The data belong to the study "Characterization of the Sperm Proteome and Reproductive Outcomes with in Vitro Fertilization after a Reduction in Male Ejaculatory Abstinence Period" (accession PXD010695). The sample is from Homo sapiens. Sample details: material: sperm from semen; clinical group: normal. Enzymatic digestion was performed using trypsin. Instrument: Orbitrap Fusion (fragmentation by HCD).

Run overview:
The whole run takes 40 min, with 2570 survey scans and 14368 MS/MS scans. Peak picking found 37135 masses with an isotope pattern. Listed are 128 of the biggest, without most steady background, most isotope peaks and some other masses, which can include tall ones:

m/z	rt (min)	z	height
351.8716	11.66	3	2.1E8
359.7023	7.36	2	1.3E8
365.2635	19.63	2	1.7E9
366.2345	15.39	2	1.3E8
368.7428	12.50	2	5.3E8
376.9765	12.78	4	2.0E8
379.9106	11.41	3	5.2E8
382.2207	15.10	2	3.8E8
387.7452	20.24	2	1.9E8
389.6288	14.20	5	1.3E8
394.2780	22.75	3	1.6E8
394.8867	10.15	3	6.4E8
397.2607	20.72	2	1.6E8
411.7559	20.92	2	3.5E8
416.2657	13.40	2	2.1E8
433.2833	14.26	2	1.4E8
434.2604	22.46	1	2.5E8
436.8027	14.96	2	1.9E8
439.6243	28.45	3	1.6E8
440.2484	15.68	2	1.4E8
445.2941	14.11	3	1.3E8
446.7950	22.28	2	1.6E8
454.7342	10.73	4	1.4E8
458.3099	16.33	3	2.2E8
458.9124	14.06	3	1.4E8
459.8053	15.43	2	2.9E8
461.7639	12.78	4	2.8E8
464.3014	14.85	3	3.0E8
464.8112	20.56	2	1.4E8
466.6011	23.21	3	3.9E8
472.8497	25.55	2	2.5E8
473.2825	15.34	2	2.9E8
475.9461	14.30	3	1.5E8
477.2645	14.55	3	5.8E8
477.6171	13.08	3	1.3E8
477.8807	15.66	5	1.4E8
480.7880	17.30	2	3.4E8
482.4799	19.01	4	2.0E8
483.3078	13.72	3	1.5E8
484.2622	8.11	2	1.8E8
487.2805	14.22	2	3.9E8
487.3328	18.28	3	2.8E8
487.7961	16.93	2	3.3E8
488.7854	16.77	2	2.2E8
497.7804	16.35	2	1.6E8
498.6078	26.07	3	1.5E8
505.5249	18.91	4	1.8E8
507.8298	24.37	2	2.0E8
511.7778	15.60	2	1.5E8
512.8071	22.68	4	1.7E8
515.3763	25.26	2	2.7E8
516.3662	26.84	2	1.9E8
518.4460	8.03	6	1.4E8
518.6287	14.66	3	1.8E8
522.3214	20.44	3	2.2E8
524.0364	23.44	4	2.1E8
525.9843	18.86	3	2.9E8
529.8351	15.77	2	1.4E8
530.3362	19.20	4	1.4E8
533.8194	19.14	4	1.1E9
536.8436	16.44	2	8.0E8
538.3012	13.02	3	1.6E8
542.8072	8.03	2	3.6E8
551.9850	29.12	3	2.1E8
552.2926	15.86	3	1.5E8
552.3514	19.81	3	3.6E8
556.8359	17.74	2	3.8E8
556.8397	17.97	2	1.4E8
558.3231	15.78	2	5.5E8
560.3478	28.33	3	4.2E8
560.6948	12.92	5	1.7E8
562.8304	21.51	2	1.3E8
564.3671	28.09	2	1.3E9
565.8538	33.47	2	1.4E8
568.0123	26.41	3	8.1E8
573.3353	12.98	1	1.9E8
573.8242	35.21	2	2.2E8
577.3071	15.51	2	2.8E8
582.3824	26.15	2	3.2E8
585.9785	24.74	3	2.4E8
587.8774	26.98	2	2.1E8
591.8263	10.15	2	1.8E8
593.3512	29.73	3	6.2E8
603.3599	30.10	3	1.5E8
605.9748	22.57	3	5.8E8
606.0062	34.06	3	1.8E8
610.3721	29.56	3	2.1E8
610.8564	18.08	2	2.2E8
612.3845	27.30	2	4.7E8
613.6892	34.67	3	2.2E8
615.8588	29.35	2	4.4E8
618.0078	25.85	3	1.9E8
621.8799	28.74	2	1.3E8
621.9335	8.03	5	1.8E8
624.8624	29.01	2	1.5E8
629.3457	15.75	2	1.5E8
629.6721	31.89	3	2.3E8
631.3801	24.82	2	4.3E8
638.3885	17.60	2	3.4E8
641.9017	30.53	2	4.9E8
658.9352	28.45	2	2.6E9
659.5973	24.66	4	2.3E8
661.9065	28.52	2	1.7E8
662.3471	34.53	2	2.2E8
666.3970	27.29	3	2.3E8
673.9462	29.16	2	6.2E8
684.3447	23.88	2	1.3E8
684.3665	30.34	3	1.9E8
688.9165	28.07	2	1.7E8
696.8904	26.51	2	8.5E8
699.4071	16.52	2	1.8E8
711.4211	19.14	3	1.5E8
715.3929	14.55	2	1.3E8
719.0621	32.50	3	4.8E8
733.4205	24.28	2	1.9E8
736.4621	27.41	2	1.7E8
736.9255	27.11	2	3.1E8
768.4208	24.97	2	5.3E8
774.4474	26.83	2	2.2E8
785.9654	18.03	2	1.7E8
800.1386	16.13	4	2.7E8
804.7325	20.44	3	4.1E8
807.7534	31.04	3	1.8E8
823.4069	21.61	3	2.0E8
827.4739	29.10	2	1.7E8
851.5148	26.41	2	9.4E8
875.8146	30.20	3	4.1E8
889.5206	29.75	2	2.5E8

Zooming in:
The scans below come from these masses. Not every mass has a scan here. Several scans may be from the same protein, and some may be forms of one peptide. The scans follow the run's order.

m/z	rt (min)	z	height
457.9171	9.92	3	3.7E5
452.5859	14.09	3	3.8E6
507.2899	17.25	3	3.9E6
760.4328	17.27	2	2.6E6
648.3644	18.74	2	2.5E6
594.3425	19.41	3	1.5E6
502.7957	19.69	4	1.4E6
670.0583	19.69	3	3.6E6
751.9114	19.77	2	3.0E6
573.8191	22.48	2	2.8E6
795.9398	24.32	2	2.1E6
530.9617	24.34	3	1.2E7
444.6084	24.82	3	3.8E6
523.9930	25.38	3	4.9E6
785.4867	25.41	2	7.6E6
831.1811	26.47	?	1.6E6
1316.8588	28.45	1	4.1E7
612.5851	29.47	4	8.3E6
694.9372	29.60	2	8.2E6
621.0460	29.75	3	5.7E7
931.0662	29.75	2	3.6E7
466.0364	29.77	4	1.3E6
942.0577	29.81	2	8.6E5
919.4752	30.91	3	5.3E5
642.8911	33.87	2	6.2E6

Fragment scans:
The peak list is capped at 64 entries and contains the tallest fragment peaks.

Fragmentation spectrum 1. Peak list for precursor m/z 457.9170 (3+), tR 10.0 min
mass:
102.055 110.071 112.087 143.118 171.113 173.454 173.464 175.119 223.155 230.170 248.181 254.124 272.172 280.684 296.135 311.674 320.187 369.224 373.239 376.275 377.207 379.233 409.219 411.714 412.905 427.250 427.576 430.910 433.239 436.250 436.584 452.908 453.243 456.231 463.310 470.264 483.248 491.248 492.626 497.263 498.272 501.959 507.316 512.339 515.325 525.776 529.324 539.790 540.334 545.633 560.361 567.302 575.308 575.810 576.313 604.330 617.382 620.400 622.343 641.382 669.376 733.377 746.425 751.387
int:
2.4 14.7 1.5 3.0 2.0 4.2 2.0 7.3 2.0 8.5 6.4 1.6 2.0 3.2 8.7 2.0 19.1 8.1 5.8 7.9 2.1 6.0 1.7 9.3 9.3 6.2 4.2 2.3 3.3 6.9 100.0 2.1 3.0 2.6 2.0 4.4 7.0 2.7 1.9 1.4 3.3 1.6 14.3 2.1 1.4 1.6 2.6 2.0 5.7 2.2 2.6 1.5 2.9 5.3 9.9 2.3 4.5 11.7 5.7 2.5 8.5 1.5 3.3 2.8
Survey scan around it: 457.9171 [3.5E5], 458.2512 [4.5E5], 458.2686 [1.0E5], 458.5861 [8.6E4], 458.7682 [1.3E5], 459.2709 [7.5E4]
Fragment ions: {"y1 +R": 175.12, "y2 +P": 272.17, "y3 +P": 369.22, "y5^2 +NR": 320.19, "y8^2 +NLE": 498.27, "b1 +(tmt)-M(ox)": 377.21, "b2 +N": 491.25, "b3 +L": 604.33, "b4 +E": 733.38, "y4-H2O": 507.32, "y5-NH3": 622.34, "y5-NH3^2": 311.67, "y6-NH3": 751.39, "b2-CH4SO": 427.25, "b3-CH4SO": 540.33, "b4-CH4SO": 669.38, "parent-CH4SO^3": 436.58, "E immonium": 102.06, "R-NH3 immonium": 112.09, "cleaved tag": 230.17}
Proposed sequence: (tmt)-M(ox)NLENRPPR
Estimated confidence: 0.99
Close rivals: n/a

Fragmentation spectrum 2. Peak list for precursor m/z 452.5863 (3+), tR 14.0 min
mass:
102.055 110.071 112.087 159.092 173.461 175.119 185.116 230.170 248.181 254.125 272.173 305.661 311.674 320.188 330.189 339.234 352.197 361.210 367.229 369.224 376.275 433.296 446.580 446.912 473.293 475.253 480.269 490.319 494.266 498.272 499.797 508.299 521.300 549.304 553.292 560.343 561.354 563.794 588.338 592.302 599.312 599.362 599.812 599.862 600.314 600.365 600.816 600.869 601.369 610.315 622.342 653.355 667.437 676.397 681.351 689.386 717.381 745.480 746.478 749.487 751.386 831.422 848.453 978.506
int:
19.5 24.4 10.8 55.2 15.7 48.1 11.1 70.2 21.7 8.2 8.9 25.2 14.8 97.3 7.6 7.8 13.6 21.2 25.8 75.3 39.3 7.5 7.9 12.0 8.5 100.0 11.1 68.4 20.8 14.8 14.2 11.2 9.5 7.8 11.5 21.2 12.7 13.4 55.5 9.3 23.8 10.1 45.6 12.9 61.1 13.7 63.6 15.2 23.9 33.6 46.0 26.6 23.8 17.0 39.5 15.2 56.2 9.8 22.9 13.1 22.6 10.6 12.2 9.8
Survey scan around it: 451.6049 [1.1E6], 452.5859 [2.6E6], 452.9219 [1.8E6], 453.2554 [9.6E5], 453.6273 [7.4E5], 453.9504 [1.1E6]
Relative to scan 1, the neutral mass is about 15.99 Da lighter. The peaks in common include that scan's y1, y2, y3, y5^2 and y8^2. Moved by the same mass: that scan's b1 to 361.21, b2 to 475.25, b3 to 588.34, b4 to 717.38.
Fragment ions: {"y1 +R": 175.12, "y2 +P": 272.17, "y3 +P": 369.22, "y3^2": 185.12, "y5^2 +NR": 320.19, "y8^2 +NLE": 498.27, "b1 +(tmt)-M": 361.21, "b2 +N": 475.25, "b3 +L": 588.34, "b4 +E": 717.38, "b5 +N": 831.42, "b6^2 +R": 494.27, "y3-NH3": 352.20, "y4-NH3": 508.30, "y5-NH3": 622.34, "y5-NH3^2": 311.67, "y6-NH3": 751.39, "y8-NH3": 978.51, "a3": 560.34, "a4": 689.39, "parent-H2O^3": 446.58, "parent-NH3^3": 446.91, "E immonium": 102.06, "R-NH3 immonium": 112.09, "cleaved tag": 230.17}
Proposed sequence: (tmt)-MNLENRPPR
Estimated confidence: 0.99
Close rivals: n/a

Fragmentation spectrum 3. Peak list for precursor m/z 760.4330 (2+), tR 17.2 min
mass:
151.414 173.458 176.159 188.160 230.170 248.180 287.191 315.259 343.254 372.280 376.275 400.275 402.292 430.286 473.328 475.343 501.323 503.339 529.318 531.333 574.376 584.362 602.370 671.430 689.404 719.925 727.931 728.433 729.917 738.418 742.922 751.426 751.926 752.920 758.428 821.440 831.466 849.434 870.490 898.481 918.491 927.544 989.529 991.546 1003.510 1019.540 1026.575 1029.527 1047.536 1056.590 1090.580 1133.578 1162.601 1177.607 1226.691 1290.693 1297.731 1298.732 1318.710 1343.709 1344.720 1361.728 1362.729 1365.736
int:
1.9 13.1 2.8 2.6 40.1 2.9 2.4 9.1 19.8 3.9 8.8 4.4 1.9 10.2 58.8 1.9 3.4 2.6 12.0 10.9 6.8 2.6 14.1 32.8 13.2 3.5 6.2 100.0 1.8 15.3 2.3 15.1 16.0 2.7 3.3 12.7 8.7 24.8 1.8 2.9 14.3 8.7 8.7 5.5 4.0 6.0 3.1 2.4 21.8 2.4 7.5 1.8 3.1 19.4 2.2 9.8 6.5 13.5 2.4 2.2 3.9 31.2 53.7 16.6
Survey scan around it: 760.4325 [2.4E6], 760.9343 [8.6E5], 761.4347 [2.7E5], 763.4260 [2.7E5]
Fragment ions: {"y1 +K(tmt)": 376.28, "y2 +P": 473.33, "y3 +T": 574.38, "y4 +P": 671.43, "y5 +C(cam)": 831.47, "y6 +S": 918.49, "y7 +A": 989.53, "y8 +T": 1090.58, "y9 +S": 1177.61, "b1 +(tmt)-L": 343.25, "b2 +S": 430.29, "b3 +T": 531.33, "b4 +A": 602.37, "b5 +S": 689.40, "b6 +C(cam)": 849.43, "b8 +PT": 1047.54, "b4-H2O": 584.36, "b8-H2O": 1029.53, "a1": 315.26, "a2": 402.29, "a3": 503.34, "a6": 821.44, "a8": 1019.54, "parent-H2O^2": 751.43, "cleaved tag": 230.17, "parent-H2O^2 iso1": 751.93}
Proposed sequence: (tmt)-LSTASC(cam)PTPK(tmt)
Estimated confidence: 0.99
Close rivals: n/a

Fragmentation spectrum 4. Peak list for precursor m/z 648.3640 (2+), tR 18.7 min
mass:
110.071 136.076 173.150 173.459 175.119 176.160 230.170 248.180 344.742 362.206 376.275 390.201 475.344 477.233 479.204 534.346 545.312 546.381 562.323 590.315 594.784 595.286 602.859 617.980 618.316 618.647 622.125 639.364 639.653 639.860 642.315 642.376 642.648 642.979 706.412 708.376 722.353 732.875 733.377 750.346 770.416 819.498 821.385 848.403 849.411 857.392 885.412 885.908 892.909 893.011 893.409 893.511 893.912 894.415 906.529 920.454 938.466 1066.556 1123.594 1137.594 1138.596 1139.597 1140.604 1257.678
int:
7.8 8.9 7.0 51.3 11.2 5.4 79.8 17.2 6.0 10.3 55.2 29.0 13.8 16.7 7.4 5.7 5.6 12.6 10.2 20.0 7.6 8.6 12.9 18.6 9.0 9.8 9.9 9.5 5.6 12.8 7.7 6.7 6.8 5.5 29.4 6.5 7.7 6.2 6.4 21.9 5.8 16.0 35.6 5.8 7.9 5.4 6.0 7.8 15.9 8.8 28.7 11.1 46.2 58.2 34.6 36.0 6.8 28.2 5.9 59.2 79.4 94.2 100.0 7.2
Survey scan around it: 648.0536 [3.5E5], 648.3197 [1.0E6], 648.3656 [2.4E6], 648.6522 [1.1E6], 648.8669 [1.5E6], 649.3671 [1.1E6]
Fragment ions: {"y1 +K(tmt)": 376.28, "y2 +V": 475.34, "y3 +A": 546.38, "y4 +C(cam)": 706.41, "y5 +L": 819.50, "y6 +S": 906.53, "b1 +(tmt)-C(cam)": 390.20, "b2 +S": 477.23, "b3 +L": 590.32, "b4 +C(cam)": 750.35, "b5 +A": 821.39, "b6 +V": 920.45, "a1": 362.21, "a3": 562.32, "a4": 722.35, "parent-H2O^2": 639.36, "cleaved tag": 230.17, "parent-H2O^2 iso1": 639.86}
Proposed sequence: (tmt)-C(cam)SLC(cam)AVK(tmt)
Estimated confidence: 0.99
Close rivals: n/a

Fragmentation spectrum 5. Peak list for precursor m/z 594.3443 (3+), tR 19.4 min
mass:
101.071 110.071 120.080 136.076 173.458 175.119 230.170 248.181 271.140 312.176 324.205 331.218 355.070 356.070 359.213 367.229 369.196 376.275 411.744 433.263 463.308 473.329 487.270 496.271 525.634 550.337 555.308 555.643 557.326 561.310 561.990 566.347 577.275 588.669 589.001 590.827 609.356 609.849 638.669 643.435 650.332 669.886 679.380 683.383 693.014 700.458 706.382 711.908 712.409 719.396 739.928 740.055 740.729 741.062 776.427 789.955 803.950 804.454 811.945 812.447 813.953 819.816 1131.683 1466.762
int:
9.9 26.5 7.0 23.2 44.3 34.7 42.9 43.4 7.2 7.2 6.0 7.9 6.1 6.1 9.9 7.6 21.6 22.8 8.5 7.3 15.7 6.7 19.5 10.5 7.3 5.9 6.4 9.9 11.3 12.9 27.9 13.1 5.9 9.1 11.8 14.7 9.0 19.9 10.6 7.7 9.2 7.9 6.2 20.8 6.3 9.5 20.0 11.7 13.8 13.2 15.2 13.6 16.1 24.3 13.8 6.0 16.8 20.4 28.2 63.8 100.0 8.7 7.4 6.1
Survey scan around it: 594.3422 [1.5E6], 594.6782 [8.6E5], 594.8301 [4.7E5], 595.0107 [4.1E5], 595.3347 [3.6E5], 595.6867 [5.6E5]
Fragment ions: {"y1 +R": 175.12, "y7": 1131.68, "y7^2": 566.35, "y9^2 +QY": 711.91, "b1 +(tmt)-E": 359.21, "b2 +Q": 487.27, "b3 +Y": 650.33, "b6^2 +PNK(tmt)": 609.85, "b7^2 +F": 683.38, "b8^2 +I": 739.93, "b9^2 +Q": 803.95, "a1": 331.22, "parent-NH3^3": 588.67, "Q immonium": 101.07, "F immonium": 120.08, "Y immonium": 136.08, "cleaved tag": 230.17, "parent-NH3^3 iso1": 589.00, "y9^2 iso1": 712.41, "b9^2 iso1": 804.45}
Proposed sequence: (tmt)-EQYPNK(tmt)FIQR
Estimated confidence: 0.99
Close rivals: n/a

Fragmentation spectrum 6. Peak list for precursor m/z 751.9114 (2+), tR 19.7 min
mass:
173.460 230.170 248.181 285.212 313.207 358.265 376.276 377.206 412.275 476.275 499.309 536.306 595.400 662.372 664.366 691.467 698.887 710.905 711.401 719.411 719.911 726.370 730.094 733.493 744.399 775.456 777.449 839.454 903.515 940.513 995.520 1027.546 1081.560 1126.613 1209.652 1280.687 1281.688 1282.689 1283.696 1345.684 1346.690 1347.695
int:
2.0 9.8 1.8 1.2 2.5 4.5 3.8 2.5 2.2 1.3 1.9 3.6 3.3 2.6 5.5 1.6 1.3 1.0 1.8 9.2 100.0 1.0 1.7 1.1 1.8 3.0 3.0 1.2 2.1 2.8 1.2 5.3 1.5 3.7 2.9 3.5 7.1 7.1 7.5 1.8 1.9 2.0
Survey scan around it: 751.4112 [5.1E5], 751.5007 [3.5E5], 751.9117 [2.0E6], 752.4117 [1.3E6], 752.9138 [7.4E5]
Fragment ions: {"y1 +K(tmt)": 376.28, "y2 +C(cam)": 536.31, "y3 +Q": 664.37, "y4 +I": 777.45, "y5 +Y": 940.51, "y6 +S": 1027.55, "y7 +V": 1126.61, "b1 +(tmt)-M(ox)": 377.21, "b2 +V": 476.28, "b4 +SY": 726.37, "b5 +I": 839.45, "y1-H2O": 358.27, "b2-CH4SO": 412.28, "b3-CH4SO": 499.31, "b4-CH4SO": 662.37, "b5-CH4SO": 775.46, "b6-CH4SO": 903.52, "parent-CH4SO^2": 719.91, "cleaved tag": 230.17}
Proposed sequence: (tmt)-M(ox)VSYIQC(cam)K(tmt)
Estimated confidence: 0.90
Close rivals: n/a

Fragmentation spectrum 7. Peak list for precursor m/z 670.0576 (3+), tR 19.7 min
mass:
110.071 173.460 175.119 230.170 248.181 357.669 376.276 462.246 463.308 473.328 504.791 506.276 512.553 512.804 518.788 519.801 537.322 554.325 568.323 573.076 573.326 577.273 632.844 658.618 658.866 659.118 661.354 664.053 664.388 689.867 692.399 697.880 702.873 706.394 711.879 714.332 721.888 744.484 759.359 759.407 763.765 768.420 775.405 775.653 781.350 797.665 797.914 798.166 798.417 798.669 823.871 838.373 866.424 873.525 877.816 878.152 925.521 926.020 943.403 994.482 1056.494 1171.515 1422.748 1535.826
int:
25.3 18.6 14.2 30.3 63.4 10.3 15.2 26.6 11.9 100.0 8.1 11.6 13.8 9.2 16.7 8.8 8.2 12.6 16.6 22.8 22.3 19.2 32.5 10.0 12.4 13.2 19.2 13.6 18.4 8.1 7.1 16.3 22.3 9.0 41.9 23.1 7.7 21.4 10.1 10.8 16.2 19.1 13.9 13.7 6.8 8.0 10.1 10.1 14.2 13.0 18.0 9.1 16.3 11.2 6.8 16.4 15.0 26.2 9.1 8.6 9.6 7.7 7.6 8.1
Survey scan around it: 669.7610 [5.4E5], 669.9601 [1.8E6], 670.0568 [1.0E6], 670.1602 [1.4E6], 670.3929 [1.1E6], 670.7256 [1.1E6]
Fragment ions: {"y1 +K(tmt)": 376.28, "y2 +P": 473.33, "y5 +GTI": 744.48, "y6 +E": 873.53, "b5^2": 518.79, "b6^2 +V": 568.32, "b7^2 +E": 632.84, "b8^2 +G": 661.35, "b9 +T": 1422.75, "b9^2": 711.88, "b10 +I": 1535.83, "b10^2": 768.42, "b9-H2O^2": 702.87, "parent-H2O^3": 664.05, "parent-NH3^3": 664.39, "cleaved tag": 230.17}
Proposed sequence: (tmt)-MK(tmt)GTC(cam)VEGTIPK(tmt)
Estimated confidence: 0.99
Close rivals: n/a

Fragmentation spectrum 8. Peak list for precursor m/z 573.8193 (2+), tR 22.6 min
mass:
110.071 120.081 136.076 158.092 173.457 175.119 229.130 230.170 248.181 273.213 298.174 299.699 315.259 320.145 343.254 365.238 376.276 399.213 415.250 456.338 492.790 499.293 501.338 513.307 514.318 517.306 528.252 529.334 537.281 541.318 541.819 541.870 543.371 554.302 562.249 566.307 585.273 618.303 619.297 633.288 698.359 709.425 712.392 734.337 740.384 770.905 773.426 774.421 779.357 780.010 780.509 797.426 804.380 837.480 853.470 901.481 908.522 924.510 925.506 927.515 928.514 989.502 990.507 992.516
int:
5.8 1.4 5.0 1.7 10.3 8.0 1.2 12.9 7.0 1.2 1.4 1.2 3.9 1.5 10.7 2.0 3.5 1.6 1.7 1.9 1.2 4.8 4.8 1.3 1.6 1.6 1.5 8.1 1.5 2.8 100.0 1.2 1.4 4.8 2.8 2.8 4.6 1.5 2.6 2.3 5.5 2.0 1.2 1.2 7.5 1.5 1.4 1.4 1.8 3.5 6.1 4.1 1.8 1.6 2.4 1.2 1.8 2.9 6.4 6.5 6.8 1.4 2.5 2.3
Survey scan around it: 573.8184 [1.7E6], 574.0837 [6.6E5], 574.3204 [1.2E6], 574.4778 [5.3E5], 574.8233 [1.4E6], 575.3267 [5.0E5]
Fragment ions: {"y1 +R": 175.12, "y5": 618.30, "y6 +W": 804.38, "b1 +(tmt)-L": 343.25, "b2 +W": 529.33, "b4 +PM(ox)": 773.43, "b5 +Q": 901.48, "y1-NH3": 158.09, "y2-NH3": 229.13, "y5-CH4SO": 554.30, "y6-CH4SO": 740.38, "b4-CH4SO": 709.43, "b5-CH4SO": 837.48, "b6-CH4SO": 908.52, "a1": 315.26, "a2": 501.34, "parent-CH4SO^2": 541.82, "cleaved tag": 230.17}
Proposed sequence: (tmt)-LWPM(ox)QAR
Estimated confidence: 0.90
Close rivals: n/a

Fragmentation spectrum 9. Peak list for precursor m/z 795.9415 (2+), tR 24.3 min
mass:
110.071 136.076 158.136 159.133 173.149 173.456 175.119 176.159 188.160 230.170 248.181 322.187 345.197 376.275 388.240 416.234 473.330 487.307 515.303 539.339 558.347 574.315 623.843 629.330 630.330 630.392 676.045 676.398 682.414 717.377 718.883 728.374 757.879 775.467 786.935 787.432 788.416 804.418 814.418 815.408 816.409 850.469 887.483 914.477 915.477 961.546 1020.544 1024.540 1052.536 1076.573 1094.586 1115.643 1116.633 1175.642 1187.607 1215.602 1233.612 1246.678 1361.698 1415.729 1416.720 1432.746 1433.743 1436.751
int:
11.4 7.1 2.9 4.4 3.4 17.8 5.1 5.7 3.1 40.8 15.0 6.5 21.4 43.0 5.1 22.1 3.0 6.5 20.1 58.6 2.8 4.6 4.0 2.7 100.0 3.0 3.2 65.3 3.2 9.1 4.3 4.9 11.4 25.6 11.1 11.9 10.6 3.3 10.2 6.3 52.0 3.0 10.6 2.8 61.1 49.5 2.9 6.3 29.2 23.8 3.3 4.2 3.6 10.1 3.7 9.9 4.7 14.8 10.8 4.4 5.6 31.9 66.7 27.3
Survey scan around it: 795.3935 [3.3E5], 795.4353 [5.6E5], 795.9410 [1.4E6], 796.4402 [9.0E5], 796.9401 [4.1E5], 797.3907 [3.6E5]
Fragment ions: {"y1 +K(tmt)": 376.28, "y2 +Y": 539.34, "y3 +H": 676.40, "y4 +V": 775.47, "y4^2": 388.24, "y5 +W": 961.55, "y6 +D": 1076.57, "y7 +V": 1175.64, "y8 +A": 1246.68, "y8^2": 623.84, "b1 +(tmt)-D": 345.20, "b2 +A": 416.23, "b3 +V": 515.30, "b4 +D": 630.33, "b5 +W": 816.41, "b6 +V": 915.48, "b7 +H": 1052.54, "b8 +Y": 1215.60, "a3": 487.31, "a5": 788.42, "a6": 887.48, "a7": 1024.54, "a8": 1187.61, "parent-H2O^2": 786.94, "H immonium": 110.07, "Y immonium": 136.08, "cleaved tag": 230.17, "parent-H2O^2 iso1": 787.43}
Proposed sequence: (tmt)-DAVDWVHYK(tmt)
Estimated confidence: 0.99
Close rivals: n/a

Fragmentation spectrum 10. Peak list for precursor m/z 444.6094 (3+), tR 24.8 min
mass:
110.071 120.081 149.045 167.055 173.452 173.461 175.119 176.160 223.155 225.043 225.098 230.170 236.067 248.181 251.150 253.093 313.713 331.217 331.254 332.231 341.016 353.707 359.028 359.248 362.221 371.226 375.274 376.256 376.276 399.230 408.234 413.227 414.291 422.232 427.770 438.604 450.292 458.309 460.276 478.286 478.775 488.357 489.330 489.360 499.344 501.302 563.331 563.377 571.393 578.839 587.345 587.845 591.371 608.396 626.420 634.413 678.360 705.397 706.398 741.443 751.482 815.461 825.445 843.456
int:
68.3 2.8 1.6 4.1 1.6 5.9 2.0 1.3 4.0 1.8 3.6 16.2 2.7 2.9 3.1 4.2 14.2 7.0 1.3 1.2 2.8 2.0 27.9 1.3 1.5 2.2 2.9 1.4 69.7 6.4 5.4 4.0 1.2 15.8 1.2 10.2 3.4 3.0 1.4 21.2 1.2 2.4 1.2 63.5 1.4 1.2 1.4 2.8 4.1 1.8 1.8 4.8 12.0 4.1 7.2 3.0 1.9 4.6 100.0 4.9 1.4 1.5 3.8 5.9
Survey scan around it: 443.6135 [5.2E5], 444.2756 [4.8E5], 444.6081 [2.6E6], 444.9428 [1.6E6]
Fragment ions: {"y1 +K(tmt)": 376.28, "y2 +L": 489.36, "y3 +H": 626.42, "y3^2": 313.71, "y4 +D": 741.44, "y4^2": 371.23, "y5^2 +L": 427.77, "y6^2 +F": 501.30, "b1 +(tmt)-T": 331.22, "b2 +F": 478.29, "b3 +L": 591.37, "b4 +D": 706.40, "b5 +H": 843.46, "b5^2": 422.23, "b6^2 +L": 478.78, "y1-NH3": 359.25, "y4-H2O^2": 362.22, "b2-H2O": 460.28, "b5-H2O": 825.45, "b5-H2O^2": 413.23, "a2": 450.29, "a3": 563.38, "a5": 815.46, "parent-H2O^3": 438.60, "HL-CO internal": 223.16, "DH-CO internal": 225.10, "HL internal": 251.15, "DH internal": 253.09, "H immonium": 110.07, "F immonium": 120.08, "cleaved tag": 230.17}
Proposed sequence: (tmt)-TFLDHLK(tmt)
Estimated confidence: 0.99
Close rivals: n/a

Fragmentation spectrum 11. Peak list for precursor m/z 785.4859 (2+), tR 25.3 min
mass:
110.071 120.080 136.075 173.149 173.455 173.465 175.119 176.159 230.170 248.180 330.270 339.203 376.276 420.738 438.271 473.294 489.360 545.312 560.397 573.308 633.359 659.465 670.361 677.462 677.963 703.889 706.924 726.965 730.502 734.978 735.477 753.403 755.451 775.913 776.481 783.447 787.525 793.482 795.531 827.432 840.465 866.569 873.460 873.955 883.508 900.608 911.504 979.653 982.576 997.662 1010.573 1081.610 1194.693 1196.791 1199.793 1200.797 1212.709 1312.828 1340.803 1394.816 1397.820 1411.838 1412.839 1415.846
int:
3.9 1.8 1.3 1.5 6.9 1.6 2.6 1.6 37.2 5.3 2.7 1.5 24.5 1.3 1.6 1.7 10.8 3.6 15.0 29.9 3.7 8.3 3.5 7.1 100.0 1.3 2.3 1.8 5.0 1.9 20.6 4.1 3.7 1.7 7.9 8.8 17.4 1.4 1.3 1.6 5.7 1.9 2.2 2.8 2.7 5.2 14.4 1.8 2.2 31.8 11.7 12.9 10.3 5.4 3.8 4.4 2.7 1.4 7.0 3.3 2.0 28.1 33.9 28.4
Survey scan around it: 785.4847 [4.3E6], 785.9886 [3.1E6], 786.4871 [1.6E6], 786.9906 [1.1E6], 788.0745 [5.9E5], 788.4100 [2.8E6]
Fragment ions: {"y1 +K(tmt)": 376.28, "y2 +L": 489.36, "y3 +A": 560.40, "y4 +V": 659.47, "y5 +A": 730.50, "y6 +G": 787.53, "y7 +L": 900.61, "y8 +P": 997.66, "b2 +(tmt)-DK(succ)": 573.31, "b3 +P": 670.36, "b4 +L": 783.45, "b5 +G": 840.47, "b5^2": 420.74, "b6 +A": 911.50, "b7 +V": 1010.57, "b8 +A": 1081.61, "b9 +L": 1194.69, "a2": 545.31, "a4": 755.45, "a6": 883.51, "a7": 982.58, "parent-H2O^2": 776.48, "PLGA internal": 339.20, "PLGAV internal": 438.27, "cleaved tag": 230.17}
Proposed sequence: (tmt)-DK(succ)PLGAVALK(tmt)
Estimated confidence: 0.90
Close rivals: n/a

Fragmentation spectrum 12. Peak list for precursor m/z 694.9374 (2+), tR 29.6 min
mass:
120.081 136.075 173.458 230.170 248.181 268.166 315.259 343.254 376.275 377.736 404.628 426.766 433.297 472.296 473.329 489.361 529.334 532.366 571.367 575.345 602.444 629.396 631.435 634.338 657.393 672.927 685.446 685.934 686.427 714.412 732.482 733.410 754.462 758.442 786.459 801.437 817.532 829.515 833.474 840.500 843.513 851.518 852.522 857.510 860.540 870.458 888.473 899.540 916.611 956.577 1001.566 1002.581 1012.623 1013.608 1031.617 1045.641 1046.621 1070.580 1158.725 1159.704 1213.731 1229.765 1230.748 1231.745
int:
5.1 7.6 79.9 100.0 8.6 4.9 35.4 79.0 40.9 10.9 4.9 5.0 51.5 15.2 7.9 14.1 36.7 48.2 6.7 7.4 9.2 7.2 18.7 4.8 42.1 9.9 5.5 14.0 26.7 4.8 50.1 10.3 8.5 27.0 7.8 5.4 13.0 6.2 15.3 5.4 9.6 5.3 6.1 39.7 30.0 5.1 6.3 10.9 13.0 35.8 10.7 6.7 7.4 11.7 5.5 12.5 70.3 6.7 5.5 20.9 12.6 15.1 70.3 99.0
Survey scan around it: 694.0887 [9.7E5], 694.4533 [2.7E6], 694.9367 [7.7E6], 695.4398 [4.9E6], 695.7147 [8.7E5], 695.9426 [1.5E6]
Fragment ions: {"y1 +K(tmt)": 376.28, "y2 +G": 433.30, "y3 +V": 532.37, "y4 +V": 631.44, "y5 +T": 732.48, "y6 +Q": 860.54, "y7 +W": 1046.62, "b1 +(tmt)-L": 343.25, "b2 +W": 529.33, "b3 +Q": 657.39, "b4 +T": 758.44, "b5 +V": 857.51, "b6 +V": 956.58, "b7 +G": 1013.61, "y6-NH3": 843.51, "a1": 315.26, "a3": 629.40, "a5": 829.52, "parent-H2O^2": 685.93, "parent-NH3^2": 686.43, "cleaved tag": 230.17}
Proposed sequence: (tmt)-LWQTVVGK(tmt)
Estimated confidence: 0.99
Close rivals: n/a

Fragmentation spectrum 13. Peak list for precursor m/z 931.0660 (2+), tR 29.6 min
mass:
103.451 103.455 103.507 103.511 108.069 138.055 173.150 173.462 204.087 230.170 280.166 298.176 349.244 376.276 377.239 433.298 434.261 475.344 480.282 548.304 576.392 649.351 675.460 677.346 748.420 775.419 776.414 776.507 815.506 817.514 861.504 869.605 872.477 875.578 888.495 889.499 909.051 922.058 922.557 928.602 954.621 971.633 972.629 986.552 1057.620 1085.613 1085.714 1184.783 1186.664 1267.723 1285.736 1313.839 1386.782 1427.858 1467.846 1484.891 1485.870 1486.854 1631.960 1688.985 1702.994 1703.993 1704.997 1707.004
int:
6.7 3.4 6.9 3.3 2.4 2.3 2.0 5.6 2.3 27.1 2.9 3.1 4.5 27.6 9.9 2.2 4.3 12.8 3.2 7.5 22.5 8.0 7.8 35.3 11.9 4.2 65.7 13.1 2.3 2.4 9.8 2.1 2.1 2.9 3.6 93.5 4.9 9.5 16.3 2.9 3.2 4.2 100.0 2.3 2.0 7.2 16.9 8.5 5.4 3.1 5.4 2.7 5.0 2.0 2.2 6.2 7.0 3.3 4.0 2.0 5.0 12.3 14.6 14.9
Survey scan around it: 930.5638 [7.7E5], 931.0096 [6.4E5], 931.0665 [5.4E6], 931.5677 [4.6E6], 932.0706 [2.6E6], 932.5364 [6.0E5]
Fragment ions: {"y1 +K(tmt)": 376.28, "y2 +V": 475.34, "y3 +T": 576.39, "y4 +V": 675.46, "y5 +T": 776.51, "y6 +V": 875.58, "y7 +P": 972.63, "y8 +I": 1085.71, "y9 +V": 1184.78, "y11 +NE": 1427.86, "y12 +G": 1484.89, "b1 +(tmt)-F": 377.24, "b2 +G": 434.26, "b3 +N": 548.30, "b4 +E": 677.35, "b5 +V": 776.41, "b6 +I": 889.50, "b7 +P": 986.55, "b8 +V": 1085.61, "b9 +T": 1186.66, "b10 +V": 1285.74, "b11 +T": 1386.78, "y7-H2O": 954.62, "b6-NH3": 872.48, "b10-H2O": 1267.72, "b12-H2O": 1467.85, "a1": 349.24, "a4": 649.35, "a5": 748.42, "a6": 861.50, "a8": 1057.62, "parent-H2O^2": 922.06, "parent-NH3^2": 922.56, "PVT-H2O internal": 280.17, "PVT internal": 298.18, "cleaved tag": 230.17}
Proposed sequence: (tmt)-FGNEVIPVTVTVK(tmt)
Estimated confidence: 0.99
Close rivals: n/a

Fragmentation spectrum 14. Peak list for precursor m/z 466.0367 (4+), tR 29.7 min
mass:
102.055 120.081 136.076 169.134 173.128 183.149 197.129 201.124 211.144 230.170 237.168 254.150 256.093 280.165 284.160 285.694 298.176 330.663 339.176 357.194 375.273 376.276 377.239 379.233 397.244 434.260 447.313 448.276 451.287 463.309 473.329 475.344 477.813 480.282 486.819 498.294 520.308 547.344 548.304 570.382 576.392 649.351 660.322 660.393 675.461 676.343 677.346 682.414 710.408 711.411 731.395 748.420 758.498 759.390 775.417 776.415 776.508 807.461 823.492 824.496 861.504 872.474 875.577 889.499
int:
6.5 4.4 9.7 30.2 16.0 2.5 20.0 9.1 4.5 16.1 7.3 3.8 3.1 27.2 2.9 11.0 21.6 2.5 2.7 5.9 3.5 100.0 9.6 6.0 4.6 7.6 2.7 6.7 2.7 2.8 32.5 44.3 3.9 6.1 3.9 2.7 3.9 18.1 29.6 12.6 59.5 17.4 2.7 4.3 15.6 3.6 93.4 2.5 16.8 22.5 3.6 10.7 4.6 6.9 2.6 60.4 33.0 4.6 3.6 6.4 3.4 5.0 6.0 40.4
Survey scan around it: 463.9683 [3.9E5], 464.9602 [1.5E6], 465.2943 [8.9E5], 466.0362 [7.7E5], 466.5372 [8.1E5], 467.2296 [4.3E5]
The same neutral mass as scan 13, in a different charge state and at about the same time. The peaks in common include that scan's b5, b6, y1, y2, y3, y4, y5 and y6.
Fragment ions: {"y1 +K(tmt)": 376.28, "y2 +V": 475.34, "y3 +T": 576.39, "y4 +V": 675.46, "y5 +T": 776.51, "y6 +V": 875.58, "y7^2 +P": 486.82, "b1 +(tmt)-F": 377.24, "b2 +G": 434.26, "b3 +N": 548.30, "b4 +E": 677.35, "b5 +V": 776.42, "b6 +I": 889.50, "y5-H2O": 758.50, "y7-H2O^2": 477.81, "b4-NH3": 660.32, "b5-NH3": 759.39, "b6-NH3": 872.47, "a3": 520.31, "a4": 649.35, "a5": 748.42, "a6": 861.50, "PV-CO internal": 169.13, "VT-CO internal": 173.13, "IP-CO internal": 183.15, "PV internal": 197.13, "VT internal": 201.12, "IP internal": 211.14, "PVT-H2O internal": 280.17, "PVT internal": 298.18, "PVTV internal": 397.24, "PVTVT internal": 498.29, "E immonium": 102.06, "F immonium": 120.08, "cleaved tag": 230.17}
Proposed sequence: (tmt)-FGNEVIPVTVTVK(tmt)
Estimated confidence: 0.99
Close rivals: n/a
Further peaks fit a co-eluting peptide: (tmt)-FAVYLPPK(tmt) (3+, m/z 464.96): b2 448.28, y2 473.33, b3 547.34, y3 570.38, b4 710.41, b5 823.49

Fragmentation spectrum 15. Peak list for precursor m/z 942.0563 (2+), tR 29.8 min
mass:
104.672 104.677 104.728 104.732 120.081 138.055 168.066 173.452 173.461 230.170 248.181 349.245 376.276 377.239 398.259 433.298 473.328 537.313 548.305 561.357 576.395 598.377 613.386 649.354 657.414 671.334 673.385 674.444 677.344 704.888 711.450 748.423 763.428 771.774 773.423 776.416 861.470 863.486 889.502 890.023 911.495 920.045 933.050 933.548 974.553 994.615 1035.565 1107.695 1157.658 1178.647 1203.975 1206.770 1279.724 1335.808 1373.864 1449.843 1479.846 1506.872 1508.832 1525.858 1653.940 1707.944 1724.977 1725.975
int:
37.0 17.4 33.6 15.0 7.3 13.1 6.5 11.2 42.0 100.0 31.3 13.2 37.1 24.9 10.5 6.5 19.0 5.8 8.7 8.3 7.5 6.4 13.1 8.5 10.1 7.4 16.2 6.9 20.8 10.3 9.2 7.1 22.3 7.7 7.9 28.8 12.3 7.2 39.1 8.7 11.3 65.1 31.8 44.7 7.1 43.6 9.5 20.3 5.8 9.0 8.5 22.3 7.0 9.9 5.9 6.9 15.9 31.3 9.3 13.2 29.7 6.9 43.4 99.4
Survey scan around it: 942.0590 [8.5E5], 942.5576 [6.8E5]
Fragment ions: -
Proposed sequence: unidentified

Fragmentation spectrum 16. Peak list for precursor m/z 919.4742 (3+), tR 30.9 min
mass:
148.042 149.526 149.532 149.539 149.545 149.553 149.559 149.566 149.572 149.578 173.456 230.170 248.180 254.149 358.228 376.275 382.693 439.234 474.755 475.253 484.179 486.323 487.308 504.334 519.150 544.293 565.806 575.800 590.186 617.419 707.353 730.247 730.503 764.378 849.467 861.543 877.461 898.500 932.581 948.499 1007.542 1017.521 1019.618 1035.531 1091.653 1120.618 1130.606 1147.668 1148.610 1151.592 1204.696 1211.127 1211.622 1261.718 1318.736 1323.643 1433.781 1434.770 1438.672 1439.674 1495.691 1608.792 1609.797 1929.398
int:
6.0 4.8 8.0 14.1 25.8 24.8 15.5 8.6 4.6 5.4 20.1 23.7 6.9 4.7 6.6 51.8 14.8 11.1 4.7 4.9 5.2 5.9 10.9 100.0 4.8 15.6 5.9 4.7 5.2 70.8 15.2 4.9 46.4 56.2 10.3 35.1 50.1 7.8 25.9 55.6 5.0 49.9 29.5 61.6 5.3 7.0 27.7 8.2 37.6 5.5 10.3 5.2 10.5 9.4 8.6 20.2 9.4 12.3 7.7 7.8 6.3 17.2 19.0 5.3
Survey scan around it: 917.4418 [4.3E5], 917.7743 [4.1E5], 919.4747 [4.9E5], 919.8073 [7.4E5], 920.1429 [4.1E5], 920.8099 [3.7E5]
Fragment ions: {"y1 +K(tmt)": 376.28, "y2 +Q": 504.33, "y3 +I": 617.42, "y4 +L": 730.50, "y14": 1608.79, "b1 +(tmt)-Q": 358.23, "b3 +GE": 544.29, "b4 +Y": 707.35, "b5 +G": 764.38, "b6 +L": 877.46, "b7 +A": 948.50, "b8 +S": 1035.53, "b9 +I": 1148.61, "y2-H2O": 486.32, "y2-NH3": 487.31, "b8-H2O": 1017.52, "b9-H2O": 1130.61, "a6": 849.47, "a8": 1007.54, "a9": 1120.62, "cleaved tag": 230.17, "y14 iso1": 1609.80}
Proposed sequence: (tmt)-QGEYGLASIC(cam)NGGGGASAM(ox)LIQK(tmt)
Estimated confidence: 0.98
Close rivals: n/a

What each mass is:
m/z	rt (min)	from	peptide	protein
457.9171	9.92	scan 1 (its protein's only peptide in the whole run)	(tmt)-M(ox)NLENRPPR	OTUD6A (rests on one peptide)
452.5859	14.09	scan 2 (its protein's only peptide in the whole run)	(tmt)-MNLENRPPR	OTUD6A (rests on one peptide)
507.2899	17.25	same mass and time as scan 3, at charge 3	(tmt)-LSTASC(cam)PTPK(tmt)	GPHN
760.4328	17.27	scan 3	(tmt)-LSTASC(cam)PTPK(tmt)	GPHN
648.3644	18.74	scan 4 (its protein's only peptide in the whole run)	(tmt)-C(cam)SLC(cam)AVK(tmt)	PDYN (rests on one peptide)
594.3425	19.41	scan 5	(tmt)-EQYPNK(tmt)FIQR	NT5C2
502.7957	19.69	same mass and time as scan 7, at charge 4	(tmt)-MK(tmt)GTC(cam)VEGTIPK(tmt)	USP7
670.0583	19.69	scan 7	(tmt)-MK(tmt)GTC(cam)VEGTIPK(tmt)	USP7
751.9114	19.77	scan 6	(tmt)-M(ox)VSYIQC(cam)K(tmt)	USP7
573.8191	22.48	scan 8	(tmt)-LWPM(ox)QAR	USP7
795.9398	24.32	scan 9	(tmt)-DAVDWVHYK(tmt)	NT5C2
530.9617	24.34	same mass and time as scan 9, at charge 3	(tmt)-DAVDWVHYK(tmt)	NT5C2
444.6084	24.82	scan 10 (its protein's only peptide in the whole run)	(tmt)-TFLDHLK(tmt)	SLC26A3 (rests on one peptide)
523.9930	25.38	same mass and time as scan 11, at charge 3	(tmt)-DK(succ)PLGAVALK(tmt)	malE
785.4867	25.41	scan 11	(tmt)-DK(succ)PLGAVALK(tmt)	malE
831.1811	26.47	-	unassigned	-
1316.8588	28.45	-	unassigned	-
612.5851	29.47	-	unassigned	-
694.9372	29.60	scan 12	(tmt)-LWQTVVGK(tmt)	STRAP
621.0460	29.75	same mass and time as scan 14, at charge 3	(tmt)-FGNEVIPVTVTVK(tmt)	ACAT1
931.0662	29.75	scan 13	(tmt)-FGNEVIPVTVTVK(tmt)	ACAT1
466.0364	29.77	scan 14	(tmt)-FGNEVIPVTVTVK(tmt)	ACAT1
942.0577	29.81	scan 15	unassigned	-
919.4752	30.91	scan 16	(tmt)-QGEYGLASIC(cam)NGGGGASAM(ox)LIQK(tmt)	ACAT1
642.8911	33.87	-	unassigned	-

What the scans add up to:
- Scans 5 and 9: 2 peptides of Cytosolic purine 5'-nucleotidase (NT5C2, P49902). These scans cover residues 135-144 and 203-211 of its 561 residues.
- Scans 6, 7 and 8: 3 peptides of Ubiquitin carboxyl-terminal hydrolase 7 (USP7, Q93009). These scans cover residues 311-322, 328-335 and 622-628 of its 1102 residues.
- Scans 13, 14 and 16: 2 peptides of Acetyl-CoA acetyltransferase, mitochondrial (ACAT1, P24752). These scans cover residues 231-243 and 404-426 of its 427 residues.